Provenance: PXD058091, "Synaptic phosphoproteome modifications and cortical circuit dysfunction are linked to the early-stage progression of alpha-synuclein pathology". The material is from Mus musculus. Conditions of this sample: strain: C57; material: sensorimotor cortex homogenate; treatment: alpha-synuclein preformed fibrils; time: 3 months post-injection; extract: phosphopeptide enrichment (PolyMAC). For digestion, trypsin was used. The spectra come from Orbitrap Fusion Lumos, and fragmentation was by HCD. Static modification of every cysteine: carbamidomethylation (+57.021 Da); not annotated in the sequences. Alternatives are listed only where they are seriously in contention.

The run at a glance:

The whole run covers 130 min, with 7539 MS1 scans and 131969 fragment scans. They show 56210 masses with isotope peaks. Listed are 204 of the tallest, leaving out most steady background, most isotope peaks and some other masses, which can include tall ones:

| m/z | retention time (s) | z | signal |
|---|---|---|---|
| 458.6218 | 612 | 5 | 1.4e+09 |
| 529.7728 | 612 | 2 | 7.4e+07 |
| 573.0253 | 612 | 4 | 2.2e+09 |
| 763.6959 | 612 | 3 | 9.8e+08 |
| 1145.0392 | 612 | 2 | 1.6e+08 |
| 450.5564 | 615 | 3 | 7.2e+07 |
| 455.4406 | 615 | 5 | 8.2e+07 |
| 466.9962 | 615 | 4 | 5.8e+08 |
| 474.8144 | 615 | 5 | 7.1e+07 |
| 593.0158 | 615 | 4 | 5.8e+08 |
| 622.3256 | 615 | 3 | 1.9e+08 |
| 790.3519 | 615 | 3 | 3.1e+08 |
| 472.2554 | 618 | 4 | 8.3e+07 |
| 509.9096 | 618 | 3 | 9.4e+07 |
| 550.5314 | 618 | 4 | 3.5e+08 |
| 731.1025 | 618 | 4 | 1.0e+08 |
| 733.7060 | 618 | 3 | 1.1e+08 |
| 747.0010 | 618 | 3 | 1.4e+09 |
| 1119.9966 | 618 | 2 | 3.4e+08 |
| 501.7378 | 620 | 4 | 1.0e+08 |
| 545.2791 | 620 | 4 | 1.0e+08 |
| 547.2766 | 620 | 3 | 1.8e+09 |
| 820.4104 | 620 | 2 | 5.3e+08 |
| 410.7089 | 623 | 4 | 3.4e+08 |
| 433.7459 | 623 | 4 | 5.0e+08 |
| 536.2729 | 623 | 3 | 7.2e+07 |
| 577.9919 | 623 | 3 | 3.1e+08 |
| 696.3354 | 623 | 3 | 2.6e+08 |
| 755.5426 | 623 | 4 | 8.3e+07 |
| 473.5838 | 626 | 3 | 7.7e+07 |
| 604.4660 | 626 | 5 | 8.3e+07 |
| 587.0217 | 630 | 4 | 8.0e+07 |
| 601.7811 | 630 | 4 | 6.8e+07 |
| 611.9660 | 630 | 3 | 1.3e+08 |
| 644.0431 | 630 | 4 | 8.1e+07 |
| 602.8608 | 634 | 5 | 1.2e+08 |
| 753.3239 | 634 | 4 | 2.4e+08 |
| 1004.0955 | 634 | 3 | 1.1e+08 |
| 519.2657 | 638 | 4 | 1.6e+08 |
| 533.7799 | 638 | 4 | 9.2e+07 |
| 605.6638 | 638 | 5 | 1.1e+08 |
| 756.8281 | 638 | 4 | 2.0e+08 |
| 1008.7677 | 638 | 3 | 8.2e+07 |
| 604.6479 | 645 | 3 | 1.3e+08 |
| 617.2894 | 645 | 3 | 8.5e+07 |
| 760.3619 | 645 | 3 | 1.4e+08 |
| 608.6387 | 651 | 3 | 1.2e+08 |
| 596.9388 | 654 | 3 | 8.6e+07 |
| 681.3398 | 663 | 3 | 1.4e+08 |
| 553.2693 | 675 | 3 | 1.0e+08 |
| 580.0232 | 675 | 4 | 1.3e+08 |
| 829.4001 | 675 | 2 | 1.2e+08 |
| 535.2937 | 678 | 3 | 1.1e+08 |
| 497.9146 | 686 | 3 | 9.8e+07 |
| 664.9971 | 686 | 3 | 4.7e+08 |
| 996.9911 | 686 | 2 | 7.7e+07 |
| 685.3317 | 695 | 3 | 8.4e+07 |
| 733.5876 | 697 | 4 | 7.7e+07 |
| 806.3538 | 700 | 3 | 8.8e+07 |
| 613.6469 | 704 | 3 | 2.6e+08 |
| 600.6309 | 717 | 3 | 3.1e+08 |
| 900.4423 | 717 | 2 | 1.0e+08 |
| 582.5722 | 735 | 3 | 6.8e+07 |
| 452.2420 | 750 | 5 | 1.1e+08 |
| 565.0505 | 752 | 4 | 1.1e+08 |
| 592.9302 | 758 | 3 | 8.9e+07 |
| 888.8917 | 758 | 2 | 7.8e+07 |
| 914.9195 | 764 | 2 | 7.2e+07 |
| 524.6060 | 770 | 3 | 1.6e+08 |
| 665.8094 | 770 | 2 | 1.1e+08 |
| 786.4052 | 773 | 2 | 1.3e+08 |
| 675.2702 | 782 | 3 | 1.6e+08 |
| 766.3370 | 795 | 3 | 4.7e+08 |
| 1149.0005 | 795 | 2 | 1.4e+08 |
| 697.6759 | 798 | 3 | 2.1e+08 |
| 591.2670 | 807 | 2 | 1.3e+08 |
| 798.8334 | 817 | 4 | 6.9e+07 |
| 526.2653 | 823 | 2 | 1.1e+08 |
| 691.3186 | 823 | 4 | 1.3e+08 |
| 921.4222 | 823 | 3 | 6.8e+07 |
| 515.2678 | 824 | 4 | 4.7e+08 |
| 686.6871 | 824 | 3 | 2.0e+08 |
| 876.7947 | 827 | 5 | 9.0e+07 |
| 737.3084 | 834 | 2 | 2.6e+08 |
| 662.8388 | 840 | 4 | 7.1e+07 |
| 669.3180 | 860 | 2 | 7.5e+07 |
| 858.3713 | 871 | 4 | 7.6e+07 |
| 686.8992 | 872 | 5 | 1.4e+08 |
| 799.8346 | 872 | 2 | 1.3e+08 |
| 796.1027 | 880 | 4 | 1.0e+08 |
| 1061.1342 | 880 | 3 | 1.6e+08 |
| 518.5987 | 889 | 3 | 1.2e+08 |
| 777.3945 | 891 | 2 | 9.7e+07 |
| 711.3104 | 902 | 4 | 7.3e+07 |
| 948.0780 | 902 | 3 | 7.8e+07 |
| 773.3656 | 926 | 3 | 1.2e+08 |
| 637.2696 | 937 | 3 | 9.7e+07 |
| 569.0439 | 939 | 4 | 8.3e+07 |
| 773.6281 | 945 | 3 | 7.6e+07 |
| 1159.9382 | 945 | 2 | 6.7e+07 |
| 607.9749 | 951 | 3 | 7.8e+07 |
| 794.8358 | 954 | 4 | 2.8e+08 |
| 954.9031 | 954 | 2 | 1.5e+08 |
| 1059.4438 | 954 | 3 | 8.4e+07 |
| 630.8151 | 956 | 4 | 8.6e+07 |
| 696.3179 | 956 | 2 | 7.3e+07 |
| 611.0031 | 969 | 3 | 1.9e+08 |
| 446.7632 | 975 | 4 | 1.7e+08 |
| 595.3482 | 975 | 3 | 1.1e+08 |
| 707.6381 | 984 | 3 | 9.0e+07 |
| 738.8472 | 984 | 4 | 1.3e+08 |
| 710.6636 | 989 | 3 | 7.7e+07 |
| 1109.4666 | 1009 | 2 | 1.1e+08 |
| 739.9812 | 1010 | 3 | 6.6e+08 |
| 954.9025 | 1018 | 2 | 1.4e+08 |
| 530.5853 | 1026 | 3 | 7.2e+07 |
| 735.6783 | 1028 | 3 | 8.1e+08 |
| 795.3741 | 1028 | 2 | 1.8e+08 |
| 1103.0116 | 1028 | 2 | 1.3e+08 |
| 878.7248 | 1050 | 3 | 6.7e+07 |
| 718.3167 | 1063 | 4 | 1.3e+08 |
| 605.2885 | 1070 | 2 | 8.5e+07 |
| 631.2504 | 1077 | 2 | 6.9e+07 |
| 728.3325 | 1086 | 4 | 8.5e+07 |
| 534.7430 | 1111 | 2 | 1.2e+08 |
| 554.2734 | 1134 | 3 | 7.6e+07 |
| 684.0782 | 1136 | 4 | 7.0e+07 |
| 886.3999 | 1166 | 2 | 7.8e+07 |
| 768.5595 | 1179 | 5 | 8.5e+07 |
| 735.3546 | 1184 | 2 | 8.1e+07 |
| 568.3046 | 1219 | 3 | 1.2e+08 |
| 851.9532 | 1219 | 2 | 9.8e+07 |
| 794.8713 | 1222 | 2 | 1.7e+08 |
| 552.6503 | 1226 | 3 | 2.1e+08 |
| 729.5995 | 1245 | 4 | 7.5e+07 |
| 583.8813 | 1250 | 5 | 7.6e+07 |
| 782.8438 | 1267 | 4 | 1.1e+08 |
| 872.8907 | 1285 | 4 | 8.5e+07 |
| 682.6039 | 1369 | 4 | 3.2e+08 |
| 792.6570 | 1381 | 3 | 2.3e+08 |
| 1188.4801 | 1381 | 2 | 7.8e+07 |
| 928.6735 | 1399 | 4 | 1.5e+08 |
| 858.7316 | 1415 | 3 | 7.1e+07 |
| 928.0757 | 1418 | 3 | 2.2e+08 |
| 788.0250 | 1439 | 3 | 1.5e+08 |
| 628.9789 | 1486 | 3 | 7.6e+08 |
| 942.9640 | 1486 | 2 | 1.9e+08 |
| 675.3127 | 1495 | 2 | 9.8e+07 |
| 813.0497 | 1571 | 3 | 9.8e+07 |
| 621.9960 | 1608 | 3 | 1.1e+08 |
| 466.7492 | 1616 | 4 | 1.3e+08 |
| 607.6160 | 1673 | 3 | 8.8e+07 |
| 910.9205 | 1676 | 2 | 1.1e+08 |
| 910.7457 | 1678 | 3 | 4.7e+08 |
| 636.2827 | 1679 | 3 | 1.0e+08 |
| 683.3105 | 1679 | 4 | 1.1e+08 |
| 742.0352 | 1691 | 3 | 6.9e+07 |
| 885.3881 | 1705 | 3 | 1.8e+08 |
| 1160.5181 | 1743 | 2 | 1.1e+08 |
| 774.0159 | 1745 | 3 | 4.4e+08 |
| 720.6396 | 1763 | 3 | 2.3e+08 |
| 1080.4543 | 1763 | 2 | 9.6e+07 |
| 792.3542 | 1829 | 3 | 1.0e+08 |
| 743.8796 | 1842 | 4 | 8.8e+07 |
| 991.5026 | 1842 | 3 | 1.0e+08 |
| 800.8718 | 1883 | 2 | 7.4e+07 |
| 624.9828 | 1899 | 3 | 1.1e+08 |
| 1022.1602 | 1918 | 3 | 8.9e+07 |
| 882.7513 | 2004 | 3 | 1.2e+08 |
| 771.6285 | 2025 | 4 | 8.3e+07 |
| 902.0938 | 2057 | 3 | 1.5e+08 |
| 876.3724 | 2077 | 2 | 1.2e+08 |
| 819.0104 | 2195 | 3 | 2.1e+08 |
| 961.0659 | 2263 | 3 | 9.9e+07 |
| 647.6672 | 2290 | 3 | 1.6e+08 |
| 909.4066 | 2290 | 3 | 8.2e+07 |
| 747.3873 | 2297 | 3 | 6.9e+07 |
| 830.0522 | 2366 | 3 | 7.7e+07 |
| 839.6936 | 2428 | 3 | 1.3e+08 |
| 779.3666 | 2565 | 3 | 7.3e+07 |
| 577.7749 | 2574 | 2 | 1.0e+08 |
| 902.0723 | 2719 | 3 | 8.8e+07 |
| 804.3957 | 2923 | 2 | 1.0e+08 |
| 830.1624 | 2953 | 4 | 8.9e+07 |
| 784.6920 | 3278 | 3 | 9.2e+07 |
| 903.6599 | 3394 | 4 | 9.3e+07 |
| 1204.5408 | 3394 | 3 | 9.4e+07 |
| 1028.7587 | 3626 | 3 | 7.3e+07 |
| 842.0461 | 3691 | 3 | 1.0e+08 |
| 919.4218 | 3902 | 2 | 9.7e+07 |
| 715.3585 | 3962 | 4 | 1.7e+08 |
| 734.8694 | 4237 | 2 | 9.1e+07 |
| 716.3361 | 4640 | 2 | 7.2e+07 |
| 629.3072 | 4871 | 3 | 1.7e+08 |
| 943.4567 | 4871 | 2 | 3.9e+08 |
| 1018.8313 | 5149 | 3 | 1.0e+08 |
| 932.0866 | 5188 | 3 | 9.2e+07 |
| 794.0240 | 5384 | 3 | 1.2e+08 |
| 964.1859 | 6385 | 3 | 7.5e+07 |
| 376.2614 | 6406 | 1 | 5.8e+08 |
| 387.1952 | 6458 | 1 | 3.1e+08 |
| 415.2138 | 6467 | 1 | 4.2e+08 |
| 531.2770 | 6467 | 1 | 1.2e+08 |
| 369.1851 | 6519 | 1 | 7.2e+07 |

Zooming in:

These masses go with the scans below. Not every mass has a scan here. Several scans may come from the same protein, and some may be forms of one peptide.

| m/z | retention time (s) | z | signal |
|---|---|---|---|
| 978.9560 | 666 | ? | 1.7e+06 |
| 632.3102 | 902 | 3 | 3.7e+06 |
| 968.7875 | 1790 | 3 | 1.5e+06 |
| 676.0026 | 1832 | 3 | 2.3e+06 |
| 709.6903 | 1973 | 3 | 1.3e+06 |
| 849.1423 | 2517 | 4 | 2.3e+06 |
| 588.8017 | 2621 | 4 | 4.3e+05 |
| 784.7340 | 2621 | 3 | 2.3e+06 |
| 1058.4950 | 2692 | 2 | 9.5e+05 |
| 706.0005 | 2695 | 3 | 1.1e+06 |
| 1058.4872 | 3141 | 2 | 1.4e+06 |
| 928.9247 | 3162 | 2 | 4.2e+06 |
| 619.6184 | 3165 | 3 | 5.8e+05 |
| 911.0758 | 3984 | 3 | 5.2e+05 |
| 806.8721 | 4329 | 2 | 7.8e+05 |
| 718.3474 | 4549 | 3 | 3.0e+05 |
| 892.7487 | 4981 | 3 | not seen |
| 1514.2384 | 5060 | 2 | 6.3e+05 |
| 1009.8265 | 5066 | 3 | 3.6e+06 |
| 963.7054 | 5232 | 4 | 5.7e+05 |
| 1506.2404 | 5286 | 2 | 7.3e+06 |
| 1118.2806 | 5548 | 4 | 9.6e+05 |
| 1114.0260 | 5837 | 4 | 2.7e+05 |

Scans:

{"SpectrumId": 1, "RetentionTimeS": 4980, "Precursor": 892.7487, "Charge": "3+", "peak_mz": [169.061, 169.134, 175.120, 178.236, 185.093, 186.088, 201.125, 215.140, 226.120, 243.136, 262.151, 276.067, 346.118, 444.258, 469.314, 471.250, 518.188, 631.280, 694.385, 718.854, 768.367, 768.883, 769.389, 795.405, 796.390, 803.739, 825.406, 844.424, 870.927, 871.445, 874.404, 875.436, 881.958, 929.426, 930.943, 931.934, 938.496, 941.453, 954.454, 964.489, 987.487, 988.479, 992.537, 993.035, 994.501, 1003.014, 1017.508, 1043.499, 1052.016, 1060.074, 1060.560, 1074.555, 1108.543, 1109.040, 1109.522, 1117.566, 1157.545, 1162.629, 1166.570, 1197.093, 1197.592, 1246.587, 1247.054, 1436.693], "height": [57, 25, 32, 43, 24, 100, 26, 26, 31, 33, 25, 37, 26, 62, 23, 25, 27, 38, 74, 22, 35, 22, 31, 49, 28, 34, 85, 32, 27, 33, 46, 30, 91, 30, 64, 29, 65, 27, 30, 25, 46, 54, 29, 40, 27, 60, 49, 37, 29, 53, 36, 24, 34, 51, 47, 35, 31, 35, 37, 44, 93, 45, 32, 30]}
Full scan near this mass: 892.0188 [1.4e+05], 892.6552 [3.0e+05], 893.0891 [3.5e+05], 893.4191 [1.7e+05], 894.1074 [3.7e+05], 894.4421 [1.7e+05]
Possible identities:
- GQCDLELINVCNENSLFKS[Phospho]LSR (fairly confident, 90%)
- GQCDLELINVCNENSLFKSLS[Phospho]R (doubtful, 5%)
The peaks do not settle the modification site.
Annotated peaks (top candidate):
y1: 175.120
y2: 262.151
y8: 1017.508
y14++: 874.404
y15++: 930.943
y16++: 987.487
y17++: 1052.016
y18++: 1108.543
b2: 186.088
b3: 346.118
b8: 929.426
b9: 1043.499
y4-H3PO4: 444.258
y10-H3PO4: 1162.629
y12-H3PO4: 1436.693
y12-H3PO4++: 718.854
y14-H3PO4++: 825.406
y15-H3PO4++: 881.958
y16-H3PO4++: 938.496
y17-H3PO4++: 1003.014
y19-NH3++: 1157.545
y20-H3PO4++: 1197.093
b2-NH3: 169.061
int SL: 201.125
int LE-CO: 215.140
int LE: 243.136
int CD: 276.067
int DLEL: 471.250
y18++ 13C: 1109.040
y20-H3PO4++ 13C: 1197.592

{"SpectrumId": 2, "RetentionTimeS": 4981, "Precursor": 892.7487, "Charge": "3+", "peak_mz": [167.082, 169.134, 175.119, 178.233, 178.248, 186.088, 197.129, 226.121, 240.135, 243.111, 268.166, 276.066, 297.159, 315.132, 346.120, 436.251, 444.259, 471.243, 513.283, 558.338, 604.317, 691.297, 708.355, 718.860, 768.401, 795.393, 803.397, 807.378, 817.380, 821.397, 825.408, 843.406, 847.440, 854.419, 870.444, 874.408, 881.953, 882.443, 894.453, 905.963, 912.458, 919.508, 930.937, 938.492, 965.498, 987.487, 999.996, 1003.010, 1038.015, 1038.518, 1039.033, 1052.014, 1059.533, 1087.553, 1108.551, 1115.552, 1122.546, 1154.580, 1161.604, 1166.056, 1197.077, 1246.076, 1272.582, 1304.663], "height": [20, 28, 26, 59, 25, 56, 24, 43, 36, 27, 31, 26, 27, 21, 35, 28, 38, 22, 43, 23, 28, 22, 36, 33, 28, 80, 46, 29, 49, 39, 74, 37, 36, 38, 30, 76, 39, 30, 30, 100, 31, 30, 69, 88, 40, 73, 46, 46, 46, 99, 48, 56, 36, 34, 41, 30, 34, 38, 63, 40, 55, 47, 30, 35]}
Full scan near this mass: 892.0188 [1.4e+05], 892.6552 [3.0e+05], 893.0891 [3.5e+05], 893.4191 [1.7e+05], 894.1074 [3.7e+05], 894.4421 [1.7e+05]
The same precursor as scan 1 and at about the same time. Recurring here: scan 1's b2, b3, y1, y14++, y15++, y16++, y17++ and y18++.
Possible identities:
- GQCDLELINVCNENSLFKS[Phospho]LSR (tentative, 60%)
- GQCDLELINVCNENSLFKSLS[Phospho]R (doubtful, 35%)
The peaks do not settle the modification site.
Annotated peaks (top candidate):
y1: 175.119
y13++: 817.380
y14++: 874.408
y15++: 930.937
y16++: 987.487
y17++: 1052.014
y18++: 1108.551
y19++: 1166.056
y20++: 1246.076
b2: 186.088
b3: 346.120
y4-H3PO4: 444.259
y7-H2O: 912.458
y12-H3PO4++: 718.860
y13-H3PO4++: 768.401
y14-H3PO4++: 825.408
y15-H3PO4++: 881.953
y16-H3PO4++: 938.492
y17-H3PO4++: 1003.010
y20-H3PO4++: 1197.077

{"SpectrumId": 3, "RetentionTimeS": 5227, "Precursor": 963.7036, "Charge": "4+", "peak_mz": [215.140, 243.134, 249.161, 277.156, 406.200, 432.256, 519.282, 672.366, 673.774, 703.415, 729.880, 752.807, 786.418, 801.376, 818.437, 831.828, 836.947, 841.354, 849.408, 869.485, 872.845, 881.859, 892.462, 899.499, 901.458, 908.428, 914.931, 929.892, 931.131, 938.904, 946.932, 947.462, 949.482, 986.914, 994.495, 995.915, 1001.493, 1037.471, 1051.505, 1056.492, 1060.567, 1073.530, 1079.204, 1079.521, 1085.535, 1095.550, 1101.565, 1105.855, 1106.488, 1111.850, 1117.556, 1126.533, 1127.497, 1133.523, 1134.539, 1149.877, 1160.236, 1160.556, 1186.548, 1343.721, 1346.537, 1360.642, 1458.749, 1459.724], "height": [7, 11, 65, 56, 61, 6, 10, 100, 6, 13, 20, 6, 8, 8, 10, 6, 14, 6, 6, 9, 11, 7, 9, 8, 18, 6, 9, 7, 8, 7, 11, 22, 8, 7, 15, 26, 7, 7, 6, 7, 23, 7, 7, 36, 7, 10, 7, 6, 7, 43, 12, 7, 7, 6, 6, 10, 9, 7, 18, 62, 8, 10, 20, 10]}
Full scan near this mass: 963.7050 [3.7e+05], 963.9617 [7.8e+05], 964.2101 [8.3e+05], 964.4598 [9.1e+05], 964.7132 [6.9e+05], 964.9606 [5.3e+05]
Possible identities:
- YLELPPRPS[Phospho]PESSESDWETLDPSVLEDASLKER (leaning, 65%)
- YLELPPRPSPES[Phospho]SESDWETLDPSVLEDASLKER (doubtful, 10%)
- YLELPPRPSPESS[Phospho]ESDWETLDPSVLEDASLKER (doubtful, 10%)
The peaks do not settle the modification site.
Annotated peaks (top candidate):
y3: 432.256
y6: 703.415
y7: 818.437
y9: 1060.567
y12: 1343.721
y12++: 672.366
y13: 1458.749
y13++: 729.880
y14++: 786.418
y15++: 836.947
y16++: 901.458
y17++: 994.495
y19++: 1095.550
y29+++: 1111.850
b2: 277.156
b3: 406.200
b4: 519.282
b7: 869.485
b9: 1133.523
y16-H2O++: 892.462
a2: 249.161
int TL: 215.140
int LE: 243.134

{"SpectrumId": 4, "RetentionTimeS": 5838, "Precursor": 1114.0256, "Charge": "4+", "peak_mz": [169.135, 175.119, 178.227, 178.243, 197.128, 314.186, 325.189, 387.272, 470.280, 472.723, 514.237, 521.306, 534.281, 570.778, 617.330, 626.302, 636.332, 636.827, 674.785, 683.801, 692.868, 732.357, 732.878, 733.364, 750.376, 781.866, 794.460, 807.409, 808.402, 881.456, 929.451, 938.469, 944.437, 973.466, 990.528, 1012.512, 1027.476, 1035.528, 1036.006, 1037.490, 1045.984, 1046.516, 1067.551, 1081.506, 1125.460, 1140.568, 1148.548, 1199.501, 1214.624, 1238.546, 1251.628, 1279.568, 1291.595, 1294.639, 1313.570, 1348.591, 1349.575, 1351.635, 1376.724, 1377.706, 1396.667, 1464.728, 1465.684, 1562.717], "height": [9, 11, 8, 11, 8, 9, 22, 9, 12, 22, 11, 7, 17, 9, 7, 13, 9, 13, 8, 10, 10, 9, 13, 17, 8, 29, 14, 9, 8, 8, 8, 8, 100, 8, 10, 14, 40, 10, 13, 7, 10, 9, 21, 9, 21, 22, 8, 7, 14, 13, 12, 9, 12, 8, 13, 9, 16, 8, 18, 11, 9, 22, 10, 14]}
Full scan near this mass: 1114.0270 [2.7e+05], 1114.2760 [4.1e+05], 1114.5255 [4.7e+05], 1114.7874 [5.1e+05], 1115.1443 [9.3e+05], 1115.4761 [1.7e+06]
Possible identities:
- [Gln->pyro-Glu]-QVVPPFKPNISGEFGLDNFDSQFTNEPVQLT[Phospho]PDDDDIVR (fairly confident, 90%)
Annotated peaks:
y1: 175.119
y3: 387.272
y5: 617.330
y6: 732.357
y8: 944.437
y8++: 472.723
y9: 1125.460
y10: 1238.546
y11++: 683.801
y12: 1465.684
y13: 1562.717
y13++: 781.866
y17++: 1027.476
b9: 990.528
b13: 1376.724
b19++: 1035.528
y9-H3PO4++: 514.237
y10-H3PO4: 1140.568
y10-H3PO4++: 570.778
y11-H2O: 1348.591
y11-NH3: 1349.575
y11-H2O++: 674.785
y13-H3PO4: 1464.728
y13-H3PO4++: 732.878
int VP-CO: 169.135
int VP: 197.128
int PNI: 325.189
int PPFK: 470.280

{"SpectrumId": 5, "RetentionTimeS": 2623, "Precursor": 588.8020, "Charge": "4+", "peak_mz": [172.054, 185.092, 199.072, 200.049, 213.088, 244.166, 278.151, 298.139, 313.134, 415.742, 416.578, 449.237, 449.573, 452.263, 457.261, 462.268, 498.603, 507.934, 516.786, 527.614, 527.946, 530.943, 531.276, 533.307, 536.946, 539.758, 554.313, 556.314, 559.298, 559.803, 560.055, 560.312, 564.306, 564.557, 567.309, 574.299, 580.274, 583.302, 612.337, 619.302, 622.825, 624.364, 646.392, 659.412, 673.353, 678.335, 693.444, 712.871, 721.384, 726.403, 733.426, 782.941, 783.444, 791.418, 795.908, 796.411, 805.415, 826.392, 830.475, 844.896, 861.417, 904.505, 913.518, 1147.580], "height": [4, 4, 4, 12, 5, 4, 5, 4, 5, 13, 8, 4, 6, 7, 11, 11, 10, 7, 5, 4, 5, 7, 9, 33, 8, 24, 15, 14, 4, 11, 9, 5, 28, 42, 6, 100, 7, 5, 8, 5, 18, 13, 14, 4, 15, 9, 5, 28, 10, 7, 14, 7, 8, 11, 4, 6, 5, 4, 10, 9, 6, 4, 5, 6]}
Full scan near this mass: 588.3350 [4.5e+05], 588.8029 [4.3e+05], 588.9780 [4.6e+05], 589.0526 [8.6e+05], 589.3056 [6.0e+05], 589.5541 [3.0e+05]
Possible identities:
- ARPRPLPDEDPPT[Phospho]PSIASLSR (confident, 99%)
Annotated peaks:
y4: 462.268
y5: 533.307
y6: 646.392
y7: 733.426
y8: 830.475
y8++: 415.742
b8++: 452.263
b9++: 516.786
b10++: 574.299
b11++: 622.825
y9-H3PO4: 913.518
y9-H3PO4++: 457.261
y11-H3PO4++: 554.313
b13-H3PO4++: 712.871
b15-H2O++: 844.896
p-H3PO4++++: 564.306
int PS: 185.092
int PD: 213.088
p-H3PO4++++ 13C: 564.557

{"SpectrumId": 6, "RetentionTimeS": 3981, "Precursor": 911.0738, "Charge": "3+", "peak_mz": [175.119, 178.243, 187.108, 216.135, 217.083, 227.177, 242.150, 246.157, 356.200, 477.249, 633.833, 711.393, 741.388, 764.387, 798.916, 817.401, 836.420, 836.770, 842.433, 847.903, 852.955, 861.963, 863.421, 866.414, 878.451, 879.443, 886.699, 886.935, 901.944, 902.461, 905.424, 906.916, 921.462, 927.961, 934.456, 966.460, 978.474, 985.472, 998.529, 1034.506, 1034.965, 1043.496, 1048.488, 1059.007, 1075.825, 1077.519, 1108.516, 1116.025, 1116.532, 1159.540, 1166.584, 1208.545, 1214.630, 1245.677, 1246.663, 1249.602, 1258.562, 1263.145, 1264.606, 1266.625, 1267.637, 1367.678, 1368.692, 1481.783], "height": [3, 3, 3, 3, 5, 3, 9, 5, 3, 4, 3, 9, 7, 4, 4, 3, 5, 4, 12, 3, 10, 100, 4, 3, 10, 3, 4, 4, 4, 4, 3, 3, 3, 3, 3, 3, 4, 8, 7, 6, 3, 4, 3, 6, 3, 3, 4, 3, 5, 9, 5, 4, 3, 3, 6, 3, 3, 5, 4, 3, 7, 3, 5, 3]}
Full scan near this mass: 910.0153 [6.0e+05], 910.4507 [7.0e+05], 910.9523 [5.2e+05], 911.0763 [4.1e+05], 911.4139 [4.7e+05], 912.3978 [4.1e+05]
Possible identities:
- TDVSNFDEEFTGEAPTLS[Phospho]PPRDAR (leaning, 75%)
- TDVSNFDEEFTGEAPT[Phospho]LSPPRDAR (doubtful, 5%)
The peaks do not settle the modification site.
Annotated peaks (top candidate):
y1: 175.119
y2: 246.157
y6: 711.393
y6++: 356.200
y15++: 847.903
b2: 217.083
y15-H3PO4++: 798.916
y17-H3PO4++: 927.961
y18-H3PO4++: 985.472
y19-H3PO4++: 1059.007
y20-H3PO4++: 1116.025
y21-H3PO4++: 1159.540
y20-H3PO4++ 13C: 1116.532

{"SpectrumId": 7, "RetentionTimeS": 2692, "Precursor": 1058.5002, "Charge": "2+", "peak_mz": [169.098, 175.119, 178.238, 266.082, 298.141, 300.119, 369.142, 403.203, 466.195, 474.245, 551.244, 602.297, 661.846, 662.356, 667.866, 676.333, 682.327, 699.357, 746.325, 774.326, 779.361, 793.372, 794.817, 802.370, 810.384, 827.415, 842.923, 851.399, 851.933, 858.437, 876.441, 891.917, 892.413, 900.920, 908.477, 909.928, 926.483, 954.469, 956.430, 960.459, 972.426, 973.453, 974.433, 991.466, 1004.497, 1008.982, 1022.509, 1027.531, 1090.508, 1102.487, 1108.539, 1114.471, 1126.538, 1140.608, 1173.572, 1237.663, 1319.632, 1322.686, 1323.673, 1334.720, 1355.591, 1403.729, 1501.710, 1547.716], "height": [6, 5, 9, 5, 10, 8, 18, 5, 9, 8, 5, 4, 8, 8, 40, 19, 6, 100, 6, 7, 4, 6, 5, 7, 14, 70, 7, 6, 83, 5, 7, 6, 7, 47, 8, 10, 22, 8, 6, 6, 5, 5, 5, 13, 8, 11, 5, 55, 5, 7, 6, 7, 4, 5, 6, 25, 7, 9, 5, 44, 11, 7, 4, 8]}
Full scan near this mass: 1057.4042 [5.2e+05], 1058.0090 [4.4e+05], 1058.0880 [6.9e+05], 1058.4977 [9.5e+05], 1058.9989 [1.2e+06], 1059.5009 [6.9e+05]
Possible identities:
- DSLPSDS[Phospho]PPITVQPQANNR (fairly confident, 90%)
- DSLPS[Phospho]DSPPITVQPQANNR (doubtful, 5%)
The peaks do not settle the modification site.
Annotated peaks (top candidate):
y1: 175.119
y3: 403.203
y4: 474.245
y5: 602.297
y6: 699.357
y7: 827.415
y8: 926.483
y9: 1027.531
y10: 1140.608
y11: 1237.663
y12: 1334.720
y12++: 667.866
y13: 1501.710
y16++: 900.920
y6-NH3: 682.327
y7-NH3: 810.384
y13-H3PO4: 1403.729
y16-H3PO4++: 851.933
y16-H2O++: 891.917
y16-NH3++: 892.413
y17-H3PO4++: 908.477
b3-H2O: 298.141
b10-H3PO4: 991.466
b13-H3PO4: 1319.632
int PSD: 300.119

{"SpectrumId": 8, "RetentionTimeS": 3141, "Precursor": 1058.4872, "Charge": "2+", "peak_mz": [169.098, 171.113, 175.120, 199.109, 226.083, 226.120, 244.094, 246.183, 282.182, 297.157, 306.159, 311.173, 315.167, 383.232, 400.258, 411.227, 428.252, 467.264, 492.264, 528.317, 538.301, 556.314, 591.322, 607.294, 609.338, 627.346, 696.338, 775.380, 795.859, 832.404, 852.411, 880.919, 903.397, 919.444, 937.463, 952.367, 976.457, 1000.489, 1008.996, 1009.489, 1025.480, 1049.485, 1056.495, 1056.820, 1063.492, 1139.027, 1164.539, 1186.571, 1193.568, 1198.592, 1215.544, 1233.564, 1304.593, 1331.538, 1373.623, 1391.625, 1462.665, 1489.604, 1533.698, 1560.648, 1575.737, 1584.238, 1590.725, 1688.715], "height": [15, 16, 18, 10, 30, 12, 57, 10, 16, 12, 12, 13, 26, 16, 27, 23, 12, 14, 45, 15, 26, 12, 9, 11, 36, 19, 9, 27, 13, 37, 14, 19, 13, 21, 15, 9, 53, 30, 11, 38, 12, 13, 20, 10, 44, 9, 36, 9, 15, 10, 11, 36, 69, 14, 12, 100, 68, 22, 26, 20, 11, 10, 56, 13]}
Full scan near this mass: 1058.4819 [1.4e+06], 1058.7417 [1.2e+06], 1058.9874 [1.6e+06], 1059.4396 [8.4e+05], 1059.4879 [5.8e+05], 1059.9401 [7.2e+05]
Possible identities:
- SGLGLGAASAS[Phospho]TSGSGPADSVMR (fairly confident, 90%)
Annotated peaks:
y1: 175.120
y2: 306.159
y4: 492.264
y5: 607.294
y7: 775.380
y8: 832.404
y9: 919.444
y10: 976.457
y11: 1063.492
y12: 1164.539
y13: 1331.538
y15: 1489.604
y16: 1560.648
y18: 1688.715
b4: 315.167
b5: 428.252
b7: 556.314
b8: 627.346
y13-H3PO4: 1233.564
y14-H3PO4: 1304.593
y15-H3PO4: 1391.625
y16-H3PO4: 1462.665
y17-H3PO4: 1533.698
y18-H3PO4: 1590.725
y18-H3PO4++: 795.859
y19-H3PO4++: 852.411
y20-H3PO4++: 880.919
y21-H3PO4++: 937.463
b4-H2O: 297.157
b6-H2O: 467.264
b7-H2O: 538.301
b8-H2O: 609.338
b15-H3PO4: 1186.571
a5: 400.258
a7: 528.317
p-H3PO4++: 1009.489
p-H2O++: 1049.485
int PA: 169.098
int GL: 171.113
int GPA: 226.120

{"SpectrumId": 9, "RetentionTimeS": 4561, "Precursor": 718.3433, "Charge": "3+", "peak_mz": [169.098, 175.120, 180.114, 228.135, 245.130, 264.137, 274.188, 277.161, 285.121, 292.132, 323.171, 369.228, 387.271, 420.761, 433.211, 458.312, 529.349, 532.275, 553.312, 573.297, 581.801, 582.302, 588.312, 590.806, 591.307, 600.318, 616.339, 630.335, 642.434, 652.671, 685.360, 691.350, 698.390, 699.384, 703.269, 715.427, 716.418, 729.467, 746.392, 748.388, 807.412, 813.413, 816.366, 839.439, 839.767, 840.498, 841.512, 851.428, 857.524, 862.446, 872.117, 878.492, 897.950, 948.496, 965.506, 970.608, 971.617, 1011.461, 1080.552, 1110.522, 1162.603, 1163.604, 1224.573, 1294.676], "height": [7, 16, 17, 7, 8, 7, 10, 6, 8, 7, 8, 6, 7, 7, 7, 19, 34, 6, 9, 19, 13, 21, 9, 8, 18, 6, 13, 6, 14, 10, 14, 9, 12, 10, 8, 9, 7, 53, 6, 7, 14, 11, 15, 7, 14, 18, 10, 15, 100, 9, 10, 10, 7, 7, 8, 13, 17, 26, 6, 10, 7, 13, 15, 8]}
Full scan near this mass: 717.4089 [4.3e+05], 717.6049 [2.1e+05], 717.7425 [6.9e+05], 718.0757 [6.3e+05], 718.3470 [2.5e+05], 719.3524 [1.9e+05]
Possible identities:
- GQCDLELINVCNENSLFK (fairly confident, 90%)
Annotated peaks:
y7: 851.428
y8: 1011.461
y9: 1110.522
y10: 1224.573
b6: 703.269
b7: 816.366
y5-NH3: 591.307
Probably co-isolated: QYKPVVYSNTIQSLAAIVR, charge 3, m/z 717.41; its peaks: y1 175.120, y2 274.188, b2 292.132, y3 387.271, y4 458.312, y5 529.349, y6 642.434, y7 729.467, y8 857.524, b8 965.506, y9 970.608

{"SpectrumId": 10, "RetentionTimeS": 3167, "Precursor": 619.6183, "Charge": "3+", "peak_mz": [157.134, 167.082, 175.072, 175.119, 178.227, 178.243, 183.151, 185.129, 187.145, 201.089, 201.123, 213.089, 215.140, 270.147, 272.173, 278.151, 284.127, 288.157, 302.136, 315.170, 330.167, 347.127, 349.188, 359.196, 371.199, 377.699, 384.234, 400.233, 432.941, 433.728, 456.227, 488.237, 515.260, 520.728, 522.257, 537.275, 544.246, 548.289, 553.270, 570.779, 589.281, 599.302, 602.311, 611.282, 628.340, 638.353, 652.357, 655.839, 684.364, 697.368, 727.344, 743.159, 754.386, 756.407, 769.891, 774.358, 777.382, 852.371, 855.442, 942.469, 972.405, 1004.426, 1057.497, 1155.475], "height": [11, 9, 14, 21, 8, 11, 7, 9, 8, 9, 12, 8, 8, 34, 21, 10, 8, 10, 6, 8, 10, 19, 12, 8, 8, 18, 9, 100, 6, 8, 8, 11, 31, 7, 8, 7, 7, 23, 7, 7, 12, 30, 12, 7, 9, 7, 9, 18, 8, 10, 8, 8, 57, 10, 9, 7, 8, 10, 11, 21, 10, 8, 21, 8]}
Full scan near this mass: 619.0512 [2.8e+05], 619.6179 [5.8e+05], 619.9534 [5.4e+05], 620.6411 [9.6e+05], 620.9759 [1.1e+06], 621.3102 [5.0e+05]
Possible identities:
- SSLAETLDSTGS[Phospho]LDPQR (confident, 99%)
Annotated peaks:
y1: 175.119
y3: 400.233
y4: 515.260
y5: 628.340
y7: 852.371
y9++: 520.728
y10: 1155.475
b2: 175.072
b3: 288.157
b4: 359.196
b5: 488.237
b6: 589.281
y6-H3PO4: 697.368
y6-H3PO4++: 349.188
y7-H3PO4: 754.386
y7-H3PO4++: 377.699
y8-H3PO4: 855.442
y9-H3PO4: 942.469
y10-H3PO4: 1057.497
b3-H2O: 270.147
b7-H2O: 684.364
int LA-CO: 157.134
int LA: 185.129
int TL-CO: 187.145
int AE: 201.089
int SL: 201.123
int DP: 213.089
int TL: 215.140
int AET-H2O: 284.127
int AET: 302.136
int TLD: 330.167

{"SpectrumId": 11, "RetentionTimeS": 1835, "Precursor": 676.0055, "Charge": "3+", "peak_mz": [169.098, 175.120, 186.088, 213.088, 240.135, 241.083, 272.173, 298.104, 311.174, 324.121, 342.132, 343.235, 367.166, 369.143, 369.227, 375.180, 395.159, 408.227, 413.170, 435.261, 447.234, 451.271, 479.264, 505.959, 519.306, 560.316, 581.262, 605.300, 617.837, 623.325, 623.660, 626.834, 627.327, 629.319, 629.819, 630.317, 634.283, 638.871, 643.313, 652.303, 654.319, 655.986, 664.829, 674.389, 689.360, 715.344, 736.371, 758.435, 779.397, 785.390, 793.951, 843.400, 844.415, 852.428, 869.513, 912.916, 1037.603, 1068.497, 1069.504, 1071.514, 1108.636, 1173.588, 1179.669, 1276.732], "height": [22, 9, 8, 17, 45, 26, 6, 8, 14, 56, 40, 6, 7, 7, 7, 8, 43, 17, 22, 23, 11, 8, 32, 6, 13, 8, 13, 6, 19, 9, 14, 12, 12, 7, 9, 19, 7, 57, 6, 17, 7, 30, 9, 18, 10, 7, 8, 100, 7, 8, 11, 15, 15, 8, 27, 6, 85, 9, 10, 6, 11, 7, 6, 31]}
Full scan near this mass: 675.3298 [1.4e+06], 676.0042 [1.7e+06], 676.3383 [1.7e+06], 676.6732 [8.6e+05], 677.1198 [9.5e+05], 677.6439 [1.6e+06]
Possible identities:
- [Acetyl]-S[Phospho]ETAPAAPAAPAPAEKTPVK (fairly confident, 90%)
- [Acetyl]-SET[Phospho]APAAPAAPAPAEKTPVK (doubtful, 10%)
The peaks do not settle the modification site.
Annotated peaks (top candidate):
y3: 343.235
y8: 869.513
y8++: 435.261
y10: 1037.603
y10++: 519.306
y11: 1108.636
y12: 1179.669
y13: 1276.732
y13++: 638.871
y14++: 674.389
y16++: 758.435
y17++: 793.951
b2-H3PO4: 241.083
b3-H3PO4: 342.132
b4-H3PO4: 413.170
b6-H3PO4: 581.262
b7-H3PO4: 652.303
int AP: 169.098
int APA: 240.135
int APAA: 311.174
int PAAPA: 408.227
int PAAPAA: 479.264
Probably co-isolated: RIEGSGDQIDTYELSGGAR, charge 3, m/z 675.33; its peaks: y1 175.120, y5 447.234, y6 560.316, y7 689.360, b7 715.344, b8 843.400, y8 852.428, y10 1068.497, b10 1071.514

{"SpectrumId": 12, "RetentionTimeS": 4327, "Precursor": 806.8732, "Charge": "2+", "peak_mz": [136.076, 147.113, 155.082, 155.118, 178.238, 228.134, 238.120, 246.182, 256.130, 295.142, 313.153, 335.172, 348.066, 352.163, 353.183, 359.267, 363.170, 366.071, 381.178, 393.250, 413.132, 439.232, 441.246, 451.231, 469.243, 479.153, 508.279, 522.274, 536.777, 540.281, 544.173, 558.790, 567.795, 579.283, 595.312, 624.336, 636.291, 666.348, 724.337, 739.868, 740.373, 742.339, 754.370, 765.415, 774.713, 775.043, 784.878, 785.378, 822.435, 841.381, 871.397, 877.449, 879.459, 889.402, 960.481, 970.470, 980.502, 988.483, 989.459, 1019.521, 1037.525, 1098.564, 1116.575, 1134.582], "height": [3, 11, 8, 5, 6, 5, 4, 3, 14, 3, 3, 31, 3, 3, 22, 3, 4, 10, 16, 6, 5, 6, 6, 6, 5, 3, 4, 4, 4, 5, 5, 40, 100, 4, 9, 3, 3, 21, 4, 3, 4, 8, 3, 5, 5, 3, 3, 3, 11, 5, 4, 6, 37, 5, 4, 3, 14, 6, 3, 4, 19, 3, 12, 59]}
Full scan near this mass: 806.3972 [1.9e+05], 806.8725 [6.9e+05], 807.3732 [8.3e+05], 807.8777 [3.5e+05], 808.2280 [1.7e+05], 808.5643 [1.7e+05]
Possible identities:
- [Gln->pyro-Glu]-QSS[Phospho]LPGTGGVASDFVK (tentative, 50%)
- [Gln->pyro-Glu]-QS[Phospho]SLPGTGGVASDFVK (tentative, 50%)
The peaks do not settle the modification site.
Annotated peaks (top candidate):
y1: 147.113
y2: 246.182
y3: 393.250
y4: 508.279
y5: 595.312
y6: 666.348
y7: 765.415
y8: 822.435
y9: 879.459
y10: 980.502
y11: 1037.525
y12: 1134.582
y12++: 567.795
y13++: 624.336
b3: 366.071
b4: 479.153
y11-H2O: 1019.521
y12-H2O: 1116.575
y12-H2O++: 558.790
y15-H2O++: 742.339
b4-H3PO4: 381.178
int PG: 155.082
int GVA: 228.134
int PGT-H2O: 238.120
int PGT: 256.130
int PGTG: 313.153
int PGTGGV: 469.243

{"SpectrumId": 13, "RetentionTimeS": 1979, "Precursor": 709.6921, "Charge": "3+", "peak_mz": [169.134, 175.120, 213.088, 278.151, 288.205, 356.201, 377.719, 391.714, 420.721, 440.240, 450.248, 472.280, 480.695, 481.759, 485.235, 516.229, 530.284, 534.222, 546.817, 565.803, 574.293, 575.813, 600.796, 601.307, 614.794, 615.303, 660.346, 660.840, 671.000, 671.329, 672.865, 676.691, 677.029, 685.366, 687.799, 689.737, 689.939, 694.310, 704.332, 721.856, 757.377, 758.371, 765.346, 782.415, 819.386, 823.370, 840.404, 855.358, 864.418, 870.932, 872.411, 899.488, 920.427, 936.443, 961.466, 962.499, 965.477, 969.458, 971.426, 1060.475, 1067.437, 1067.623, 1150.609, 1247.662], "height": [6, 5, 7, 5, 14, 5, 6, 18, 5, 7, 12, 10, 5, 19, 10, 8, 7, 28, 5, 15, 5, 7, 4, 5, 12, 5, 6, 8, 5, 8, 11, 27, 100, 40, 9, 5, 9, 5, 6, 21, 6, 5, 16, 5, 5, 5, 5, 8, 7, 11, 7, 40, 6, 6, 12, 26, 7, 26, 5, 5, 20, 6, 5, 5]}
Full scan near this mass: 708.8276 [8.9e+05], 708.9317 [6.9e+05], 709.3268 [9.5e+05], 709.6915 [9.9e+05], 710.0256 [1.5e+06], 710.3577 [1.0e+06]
Possible identities:
- KREEAAPPT[Phospho]PAPDDLAQLK (fairly confident, 90%)
Annotated peaks:
y8: 899.488
y8++: 450.248
y13++: 721.856
y14++: 757.377
b6: 685.366
b7: 782.415
b7++: 391.714
b8++: 440.240
b11++: 614.794
y11-H3PO4: 1150.609
y11-H3PO4++: 575.813
y12-H3PO4: 1247.662
y13-H3PO4++: 672.865
b9-H3PO4++: 481.759
b10-H3PO4++: 530.284
b11-H3PO4++: 565.803
p-H3PO4+++: 677.029
int PD: 213.088

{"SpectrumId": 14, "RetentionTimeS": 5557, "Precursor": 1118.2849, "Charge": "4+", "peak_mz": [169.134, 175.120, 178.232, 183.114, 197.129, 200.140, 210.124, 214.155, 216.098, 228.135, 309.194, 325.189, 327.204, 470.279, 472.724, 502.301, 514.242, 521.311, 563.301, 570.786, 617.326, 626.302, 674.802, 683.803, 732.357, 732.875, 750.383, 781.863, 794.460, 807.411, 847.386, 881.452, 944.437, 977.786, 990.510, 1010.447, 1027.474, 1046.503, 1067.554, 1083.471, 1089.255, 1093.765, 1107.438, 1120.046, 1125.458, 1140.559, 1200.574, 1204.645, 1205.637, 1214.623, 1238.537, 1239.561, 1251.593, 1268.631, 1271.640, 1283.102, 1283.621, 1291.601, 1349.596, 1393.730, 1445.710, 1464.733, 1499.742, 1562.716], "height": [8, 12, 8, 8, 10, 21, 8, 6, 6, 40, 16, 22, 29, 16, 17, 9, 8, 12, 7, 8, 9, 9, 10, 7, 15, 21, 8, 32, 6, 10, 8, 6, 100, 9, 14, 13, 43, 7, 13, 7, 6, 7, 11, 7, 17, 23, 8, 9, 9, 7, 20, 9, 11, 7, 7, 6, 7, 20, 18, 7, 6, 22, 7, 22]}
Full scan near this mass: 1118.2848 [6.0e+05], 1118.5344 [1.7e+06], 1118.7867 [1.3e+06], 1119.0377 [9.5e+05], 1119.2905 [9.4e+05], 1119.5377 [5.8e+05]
Compared with scan 4, this peptide measures about 17.04 Da heavier. The peaks in common include scan 4's y8, y8++, y9, y10, y11++, y13, y13++ and y17++.
Possible identities:
- QVVPPFKPNISGEFGLDNFDSQFTNEPVQLT[Phospho]PDDDDIVR (fairly confident, 90%)
Annotated peaks:
y1: 175.120
y4: 502.301
y5: 617.326
y6: 732.357
y7: 847.386
y8: 944.437
y8++: 472.724
y9: 1125.458
y10: 1238.537
y11++: 683.803
y13: 1562.716
y13++: 781.863
y17++: 1027.474
b2: 228.135
b3: 327.204
b5: 521.311
y9-H2O: 1107.438
y9-H3PO4++: 514.242
y10-H3PO4: 1140.559
y10-H3PO4++: 570.786
y11-H3PO4: 1268.631
y11-H2O++: 674.802
y13-H3PO4: 1464.733
y13-H3PO4++: 732.875
b2-H2O: 210.124
b3-H2O: 309.194
b22-NH3++: 1200.574
b26-H2O++: 1445.710
a2: 200.140
int VP-CO: 169.134
int VP: 197.129
int SQ: 216.098
int PNI: 325.189
int PPFK: 470.279

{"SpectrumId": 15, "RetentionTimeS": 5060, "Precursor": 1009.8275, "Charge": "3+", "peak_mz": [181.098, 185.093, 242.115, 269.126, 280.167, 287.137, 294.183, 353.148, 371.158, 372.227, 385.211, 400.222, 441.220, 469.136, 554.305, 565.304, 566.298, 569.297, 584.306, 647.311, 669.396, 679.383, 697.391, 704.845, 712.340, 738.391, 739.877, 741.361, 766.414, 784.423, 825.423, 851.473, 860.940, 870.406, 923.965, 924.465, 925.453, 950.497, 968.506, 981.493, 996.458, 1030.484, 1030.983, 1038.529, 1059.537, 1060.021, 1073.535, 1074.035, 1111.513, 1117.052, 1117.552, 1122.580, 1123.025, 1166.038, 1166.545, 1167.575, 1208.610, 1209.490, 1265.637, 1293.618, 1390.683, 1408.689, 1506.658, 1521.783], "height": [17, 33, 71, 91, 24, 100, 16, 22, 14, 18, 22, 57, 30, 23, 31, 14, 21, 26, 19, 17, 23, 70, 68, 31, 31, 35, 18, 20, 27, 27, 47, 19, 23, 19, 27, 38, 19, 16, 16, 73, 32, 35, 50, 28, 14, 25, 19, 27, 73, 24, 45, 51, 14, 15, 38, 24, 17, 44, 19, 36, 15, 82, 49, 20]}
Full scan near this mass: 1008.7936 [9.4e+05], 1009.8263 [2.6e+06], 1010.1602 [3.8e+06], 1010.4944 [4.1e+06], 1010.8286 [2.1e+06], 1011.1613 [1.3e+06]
Possible identities:
- GTQLPTVSPSPPVM[Oxidation]IPTVPHTEYIEGS[Phospho]P (fairly confident, 90%)
Annotated peaks:
y4: 469.136
y10: 1209.490
y13: 1506.658
y18++: 1030.484
y21++: 1166.038
b3: 287.137
b4: 400.222
b7: 697.391
b8: 784.423
b10: 968.506
y2-H3PO4: 185.093
y3-H3PO4: 242.115
y4-H3PO4: 371.158
y6-H3PO4: 647.311
y10-H3PO4: 1111.513
y13-H3PO4++: 704.845
y18-H3PO4++: 981.493
y20-H3PO4++: 1073.535
y21-H3PO4++: 1117.052
y24-H3PO4++: 1265.637
b3-H2O: 269.126
b7-H2O: 679.383
b8-H2O: 766.414
b10-H2O: 950.497
a4: 372.227
a7: 669.396
int PPV: 294.183
int PTVS: 385.211
int PPVM[Oxidation]: 441.220
int PPVM[Oxidation]I: 554.305
int PTVSPS: 569.297
int PHTEYI: 741.361
y18++ 13C: 1030.983
y20-H3PO4++ 13C: 1074.035
y21-H3PO4++ 13C: 1117.552
y21++ 13C: 1166.545

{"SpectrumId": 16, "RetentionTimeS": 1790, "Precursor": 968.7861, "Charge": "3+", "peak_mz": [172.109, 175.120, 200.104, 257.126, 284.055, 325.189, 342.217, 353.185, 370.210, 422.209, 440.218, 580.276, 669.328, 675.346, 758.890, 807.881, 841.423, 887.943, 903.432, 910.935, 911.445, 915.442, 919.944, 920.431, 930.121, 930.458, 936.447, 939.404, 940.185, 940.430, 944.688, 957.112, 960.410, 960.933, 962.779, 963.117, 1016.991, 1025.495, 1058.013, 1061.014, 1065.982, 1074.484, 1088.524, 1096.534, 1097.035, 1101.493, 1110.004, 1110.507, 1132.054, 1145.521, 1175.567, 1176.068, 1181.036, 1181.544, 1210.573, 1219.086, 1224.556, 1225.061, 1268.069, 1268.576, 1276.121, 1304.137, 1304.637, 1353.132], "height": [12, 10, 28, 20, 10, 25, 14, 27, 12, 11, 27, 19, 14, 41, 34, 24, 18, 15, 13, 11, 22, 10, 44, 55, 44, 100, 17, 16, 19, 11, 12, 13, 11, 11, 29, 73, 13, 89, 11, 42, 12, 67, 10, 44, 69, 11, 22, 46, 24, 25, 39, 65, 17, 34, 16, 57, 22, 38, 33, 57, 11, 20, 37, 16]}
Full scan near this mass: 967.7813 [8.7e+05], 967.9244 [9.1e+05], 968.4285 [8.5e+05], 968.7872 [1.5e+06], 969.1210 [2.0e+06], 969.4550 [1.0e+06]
Possible identities:
- QAGLSSAAAPFSSDSPRPTHPS[Phospho]PQSSTR (fairly confident, 95%)
Annotated peaks:
y1: 175.120
y6: 675.346
y8: 939.404
y14++: 807.881
y19++: 1074.484
y20++: 1110.004
y21++: 1145.521
y22++: 1181.036
y23++: 1224.556
y24++: 1268.069
y26++: 1353.132
b2: 200.104
b3: 257.126
b4: 370.210
b13: 1175.567
y8-H3PO4: 841.423
y14-H3PO4++: 758.890
y17-H3PO4++: 903.432
y19-H3PO4++: 1025.495
y20-H3PO4++: 1061.014
y20-NH3++: 1101.493
y21-H3PO4++: 1096.534
y22-H3PO4++: 1132.054
y24-H3PO4++: 1219.086
y26-H3PO4++: 1304.137
b4-NH3: 353.185
b5-NH3: 440.218
b8-NH3: 669.328
a2: 172.109
a4: 342.217
p-H2O+++: 962.779
p-NH3+++: 963.117
y21-H3PO4++ 13C: 1097.035
y20++ 13C: 1110.507
y22++ 13C: 1181.544
y23++ 13C: 1225.061
y24++ 13C: 1268.576
y26-H3PO4++ 13C: 1304.637

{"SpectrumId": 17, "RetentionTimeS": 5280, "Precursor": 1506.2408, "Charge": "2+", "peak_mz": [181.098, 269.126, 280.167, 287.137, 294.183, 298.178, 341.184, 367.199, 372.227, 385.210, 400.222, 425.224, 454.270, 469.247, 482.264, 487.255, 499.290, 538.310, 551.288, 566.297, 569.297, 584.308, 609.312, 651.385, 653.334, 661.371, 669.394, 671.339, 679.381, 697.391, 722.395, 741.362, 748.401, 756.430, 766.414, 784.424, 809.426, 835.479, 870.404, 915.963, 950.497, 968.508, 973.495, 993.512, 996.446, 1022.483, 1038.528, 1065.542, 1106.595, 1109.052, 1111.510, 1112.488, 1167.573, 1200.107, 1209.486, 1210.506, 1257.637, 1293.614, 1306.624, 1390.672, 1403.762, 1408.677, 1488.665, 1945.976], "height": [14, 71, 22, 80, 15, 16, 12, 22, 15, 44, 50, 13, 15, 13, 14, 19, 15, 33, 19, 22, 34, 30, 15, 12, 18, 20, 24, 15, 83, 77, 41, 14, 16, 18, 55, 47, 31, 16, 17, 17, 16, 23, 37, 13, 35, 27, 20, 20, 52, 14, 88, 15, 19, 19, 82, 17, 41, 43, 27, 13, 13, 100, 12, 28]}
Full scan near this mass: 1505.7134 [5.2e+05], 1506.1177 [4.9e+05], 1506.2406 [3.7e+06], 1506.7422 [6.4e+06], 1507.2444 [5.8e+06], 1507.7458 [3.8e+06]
Relative to scan 15, the neutral mass is about 15.99 Da lighter. Recurring here: that scan's b3, b4, b7, b8, b10 and y10. Shifted by that mass, divided by the ion's charge: scan 15's y18++ to 1022.483.
Possible identities:
- GTQLPTVSPSPPVMIPTVPHT[Phospho]EYIEGSP (leaning, 70%)
- GTQLPTVSPSPPVMIPTVPHTEYIEGS[Phospho]P (doubtful, 20%)
The peaks do not settle the modification site.
Annotated peaks (top candidate):
y10: 1209.486
y18++: 1022.483
y24++: 1306.624
b3: 287.137
b4: 400.222
b7: 697.391
b8: 784.424
b10: 968.508
y10-H3PO4: 1111.510
y13-H3PO4: 1408.677
y18-H3PO4: 1945.976
y18-H3PO4++: 973.495
y21-H3PO4++: 1109.052
y24-H3PO4++: 1257.637
b3-H2O: 269.126
b7-H2O: 679.381
b8-H2O: 766.414
b10-H2O: 950.497
a4: 372.227
a7: 669.394
a8: 756.430
int PTV-H2O: 280.167
int PPV: 294.183
int PTV: 298.178
int PTVS: 385.210
int PPVM: 425.224
int PTVSP: 482.264
int PPVMI: 538.310
int PTVSPS: 569.297
int PSPPVM: 609.312

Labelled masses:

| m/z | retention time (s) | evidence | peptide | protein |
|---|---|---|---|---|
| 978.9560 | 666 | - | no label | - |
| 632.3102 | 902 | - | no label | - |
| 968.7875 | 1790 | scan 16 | QAGLSSAAAPFSSDSPRPTHPS[Phospho]PQSSTR | Camsap2 |
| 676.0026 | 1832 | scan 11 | [Acetyl]-S[Phospho]ETAPAAPAAPAPAEKTPVK (site uncertain) | H1-4 |
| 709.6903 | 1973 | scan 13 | KREEAAPPT[Phospho]PAPDDLAQLK | Mtdh |
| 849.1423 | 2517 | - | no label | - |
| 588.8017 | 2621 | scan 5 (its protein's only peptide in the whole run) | ARPRPLPDEDPPT[Phospho]PSIASLSR | Cckbr (rests on one peptide) |
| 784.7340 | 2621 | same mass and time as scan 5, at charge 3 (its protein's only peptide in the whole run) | ARPRPLPDEDPPT[Phospho]PSIASLSR | Cckbr (rests on one peptide) |
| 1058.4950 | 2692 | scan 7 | DSLPSDS[Phospho]PPITVQPQANNR (site uncertain) | Avl9 |
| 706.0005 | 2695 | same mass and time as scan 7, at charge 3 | DSLPSDS[Phospho]PPITVQPQANNR (site uncertain) | Avl9 |
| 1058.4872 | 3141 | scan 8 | SGLGLGAASAS[Phospho]TSGSGPADSVMR | Map6 |
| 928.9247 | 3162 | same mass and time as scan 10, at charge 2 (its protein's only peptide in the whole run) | SSLAETLDSTGS[Phospho]LDPQR | Slc23a2 (rests on one peptide) |
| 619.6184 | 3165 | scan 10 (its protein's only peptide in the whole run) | SSLAETLDSTGS[Phospho]LDPQR | Slc23a2 (rests on one peptide) |
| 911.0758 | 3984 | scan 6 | TDVSNFDEEFTGEAPTLS[Phospho]PPRDAR (site uncertain) | Pkn1 |
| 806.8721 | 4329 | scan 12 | [Gln->pyro-Glu]-QSS[Phospho]LPGTGGVASDFVK (site uncertain) | Wnk2 |
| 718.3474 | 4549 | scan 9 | GQCDLELINVCNENSLFK | Cltc |
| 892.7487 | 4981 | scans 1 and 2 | GQCDLELINVCNENSLFKS[Phospho]LSR (site uncertain) | Cltc |
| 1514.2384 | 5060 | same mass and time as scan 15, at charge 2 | GTQLPTVSPSPPVM[Oxidation]IPTVPHTEYIEGS[Phospho]P | Map6 |
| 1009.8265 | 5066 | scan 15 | GTQLPTVSPSPPVM[Oxidation]IPTVPHTEYIEGS[Phospho]P | Map6 |
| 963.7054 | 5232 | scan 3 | YLELPPRPS[Phospho]PESSESDWETLDPSVLEDASLKER (site uncertain) | Avl9 |
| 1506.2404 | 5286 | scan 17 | GTQLPTVSPSPPVMIPTVPHT[Phospho]EYIEGSP (site uncertain) | Map6 |
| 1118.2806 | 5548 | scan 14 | QVVPPFKPNISGEFGLDNFDSQFTNEPVQLT[Phospho]PDDDDIVR | Prkci |
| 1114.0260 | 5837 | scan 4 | [Gln->pyro-Glu]-QVVPPFKPNISGEFGLDNFDSQFTNEPVQLT[Phospho]PDDDDIVR | Prkci |

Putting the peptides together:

- Scans 1, 2 and 9: 2 peptides of Clathrin heavy chain 1 (Cltc, Q68FD5). These scans cover residues 924-945 of its 1675 residues.
- Scans 3 and 7: 2 peptides of Late secretory pathway protein AVL9 homolog (Avl9, Q80U56). These scans cover residues 316-348 and 362-380 of its 649 residues.
- Scans 8, 15 and 17: 2 peptides of Microtubule-associated protein 6 (Map6, Q7TSJ2). These scans cover residues 98-120 and 879-906 of its 906 residues.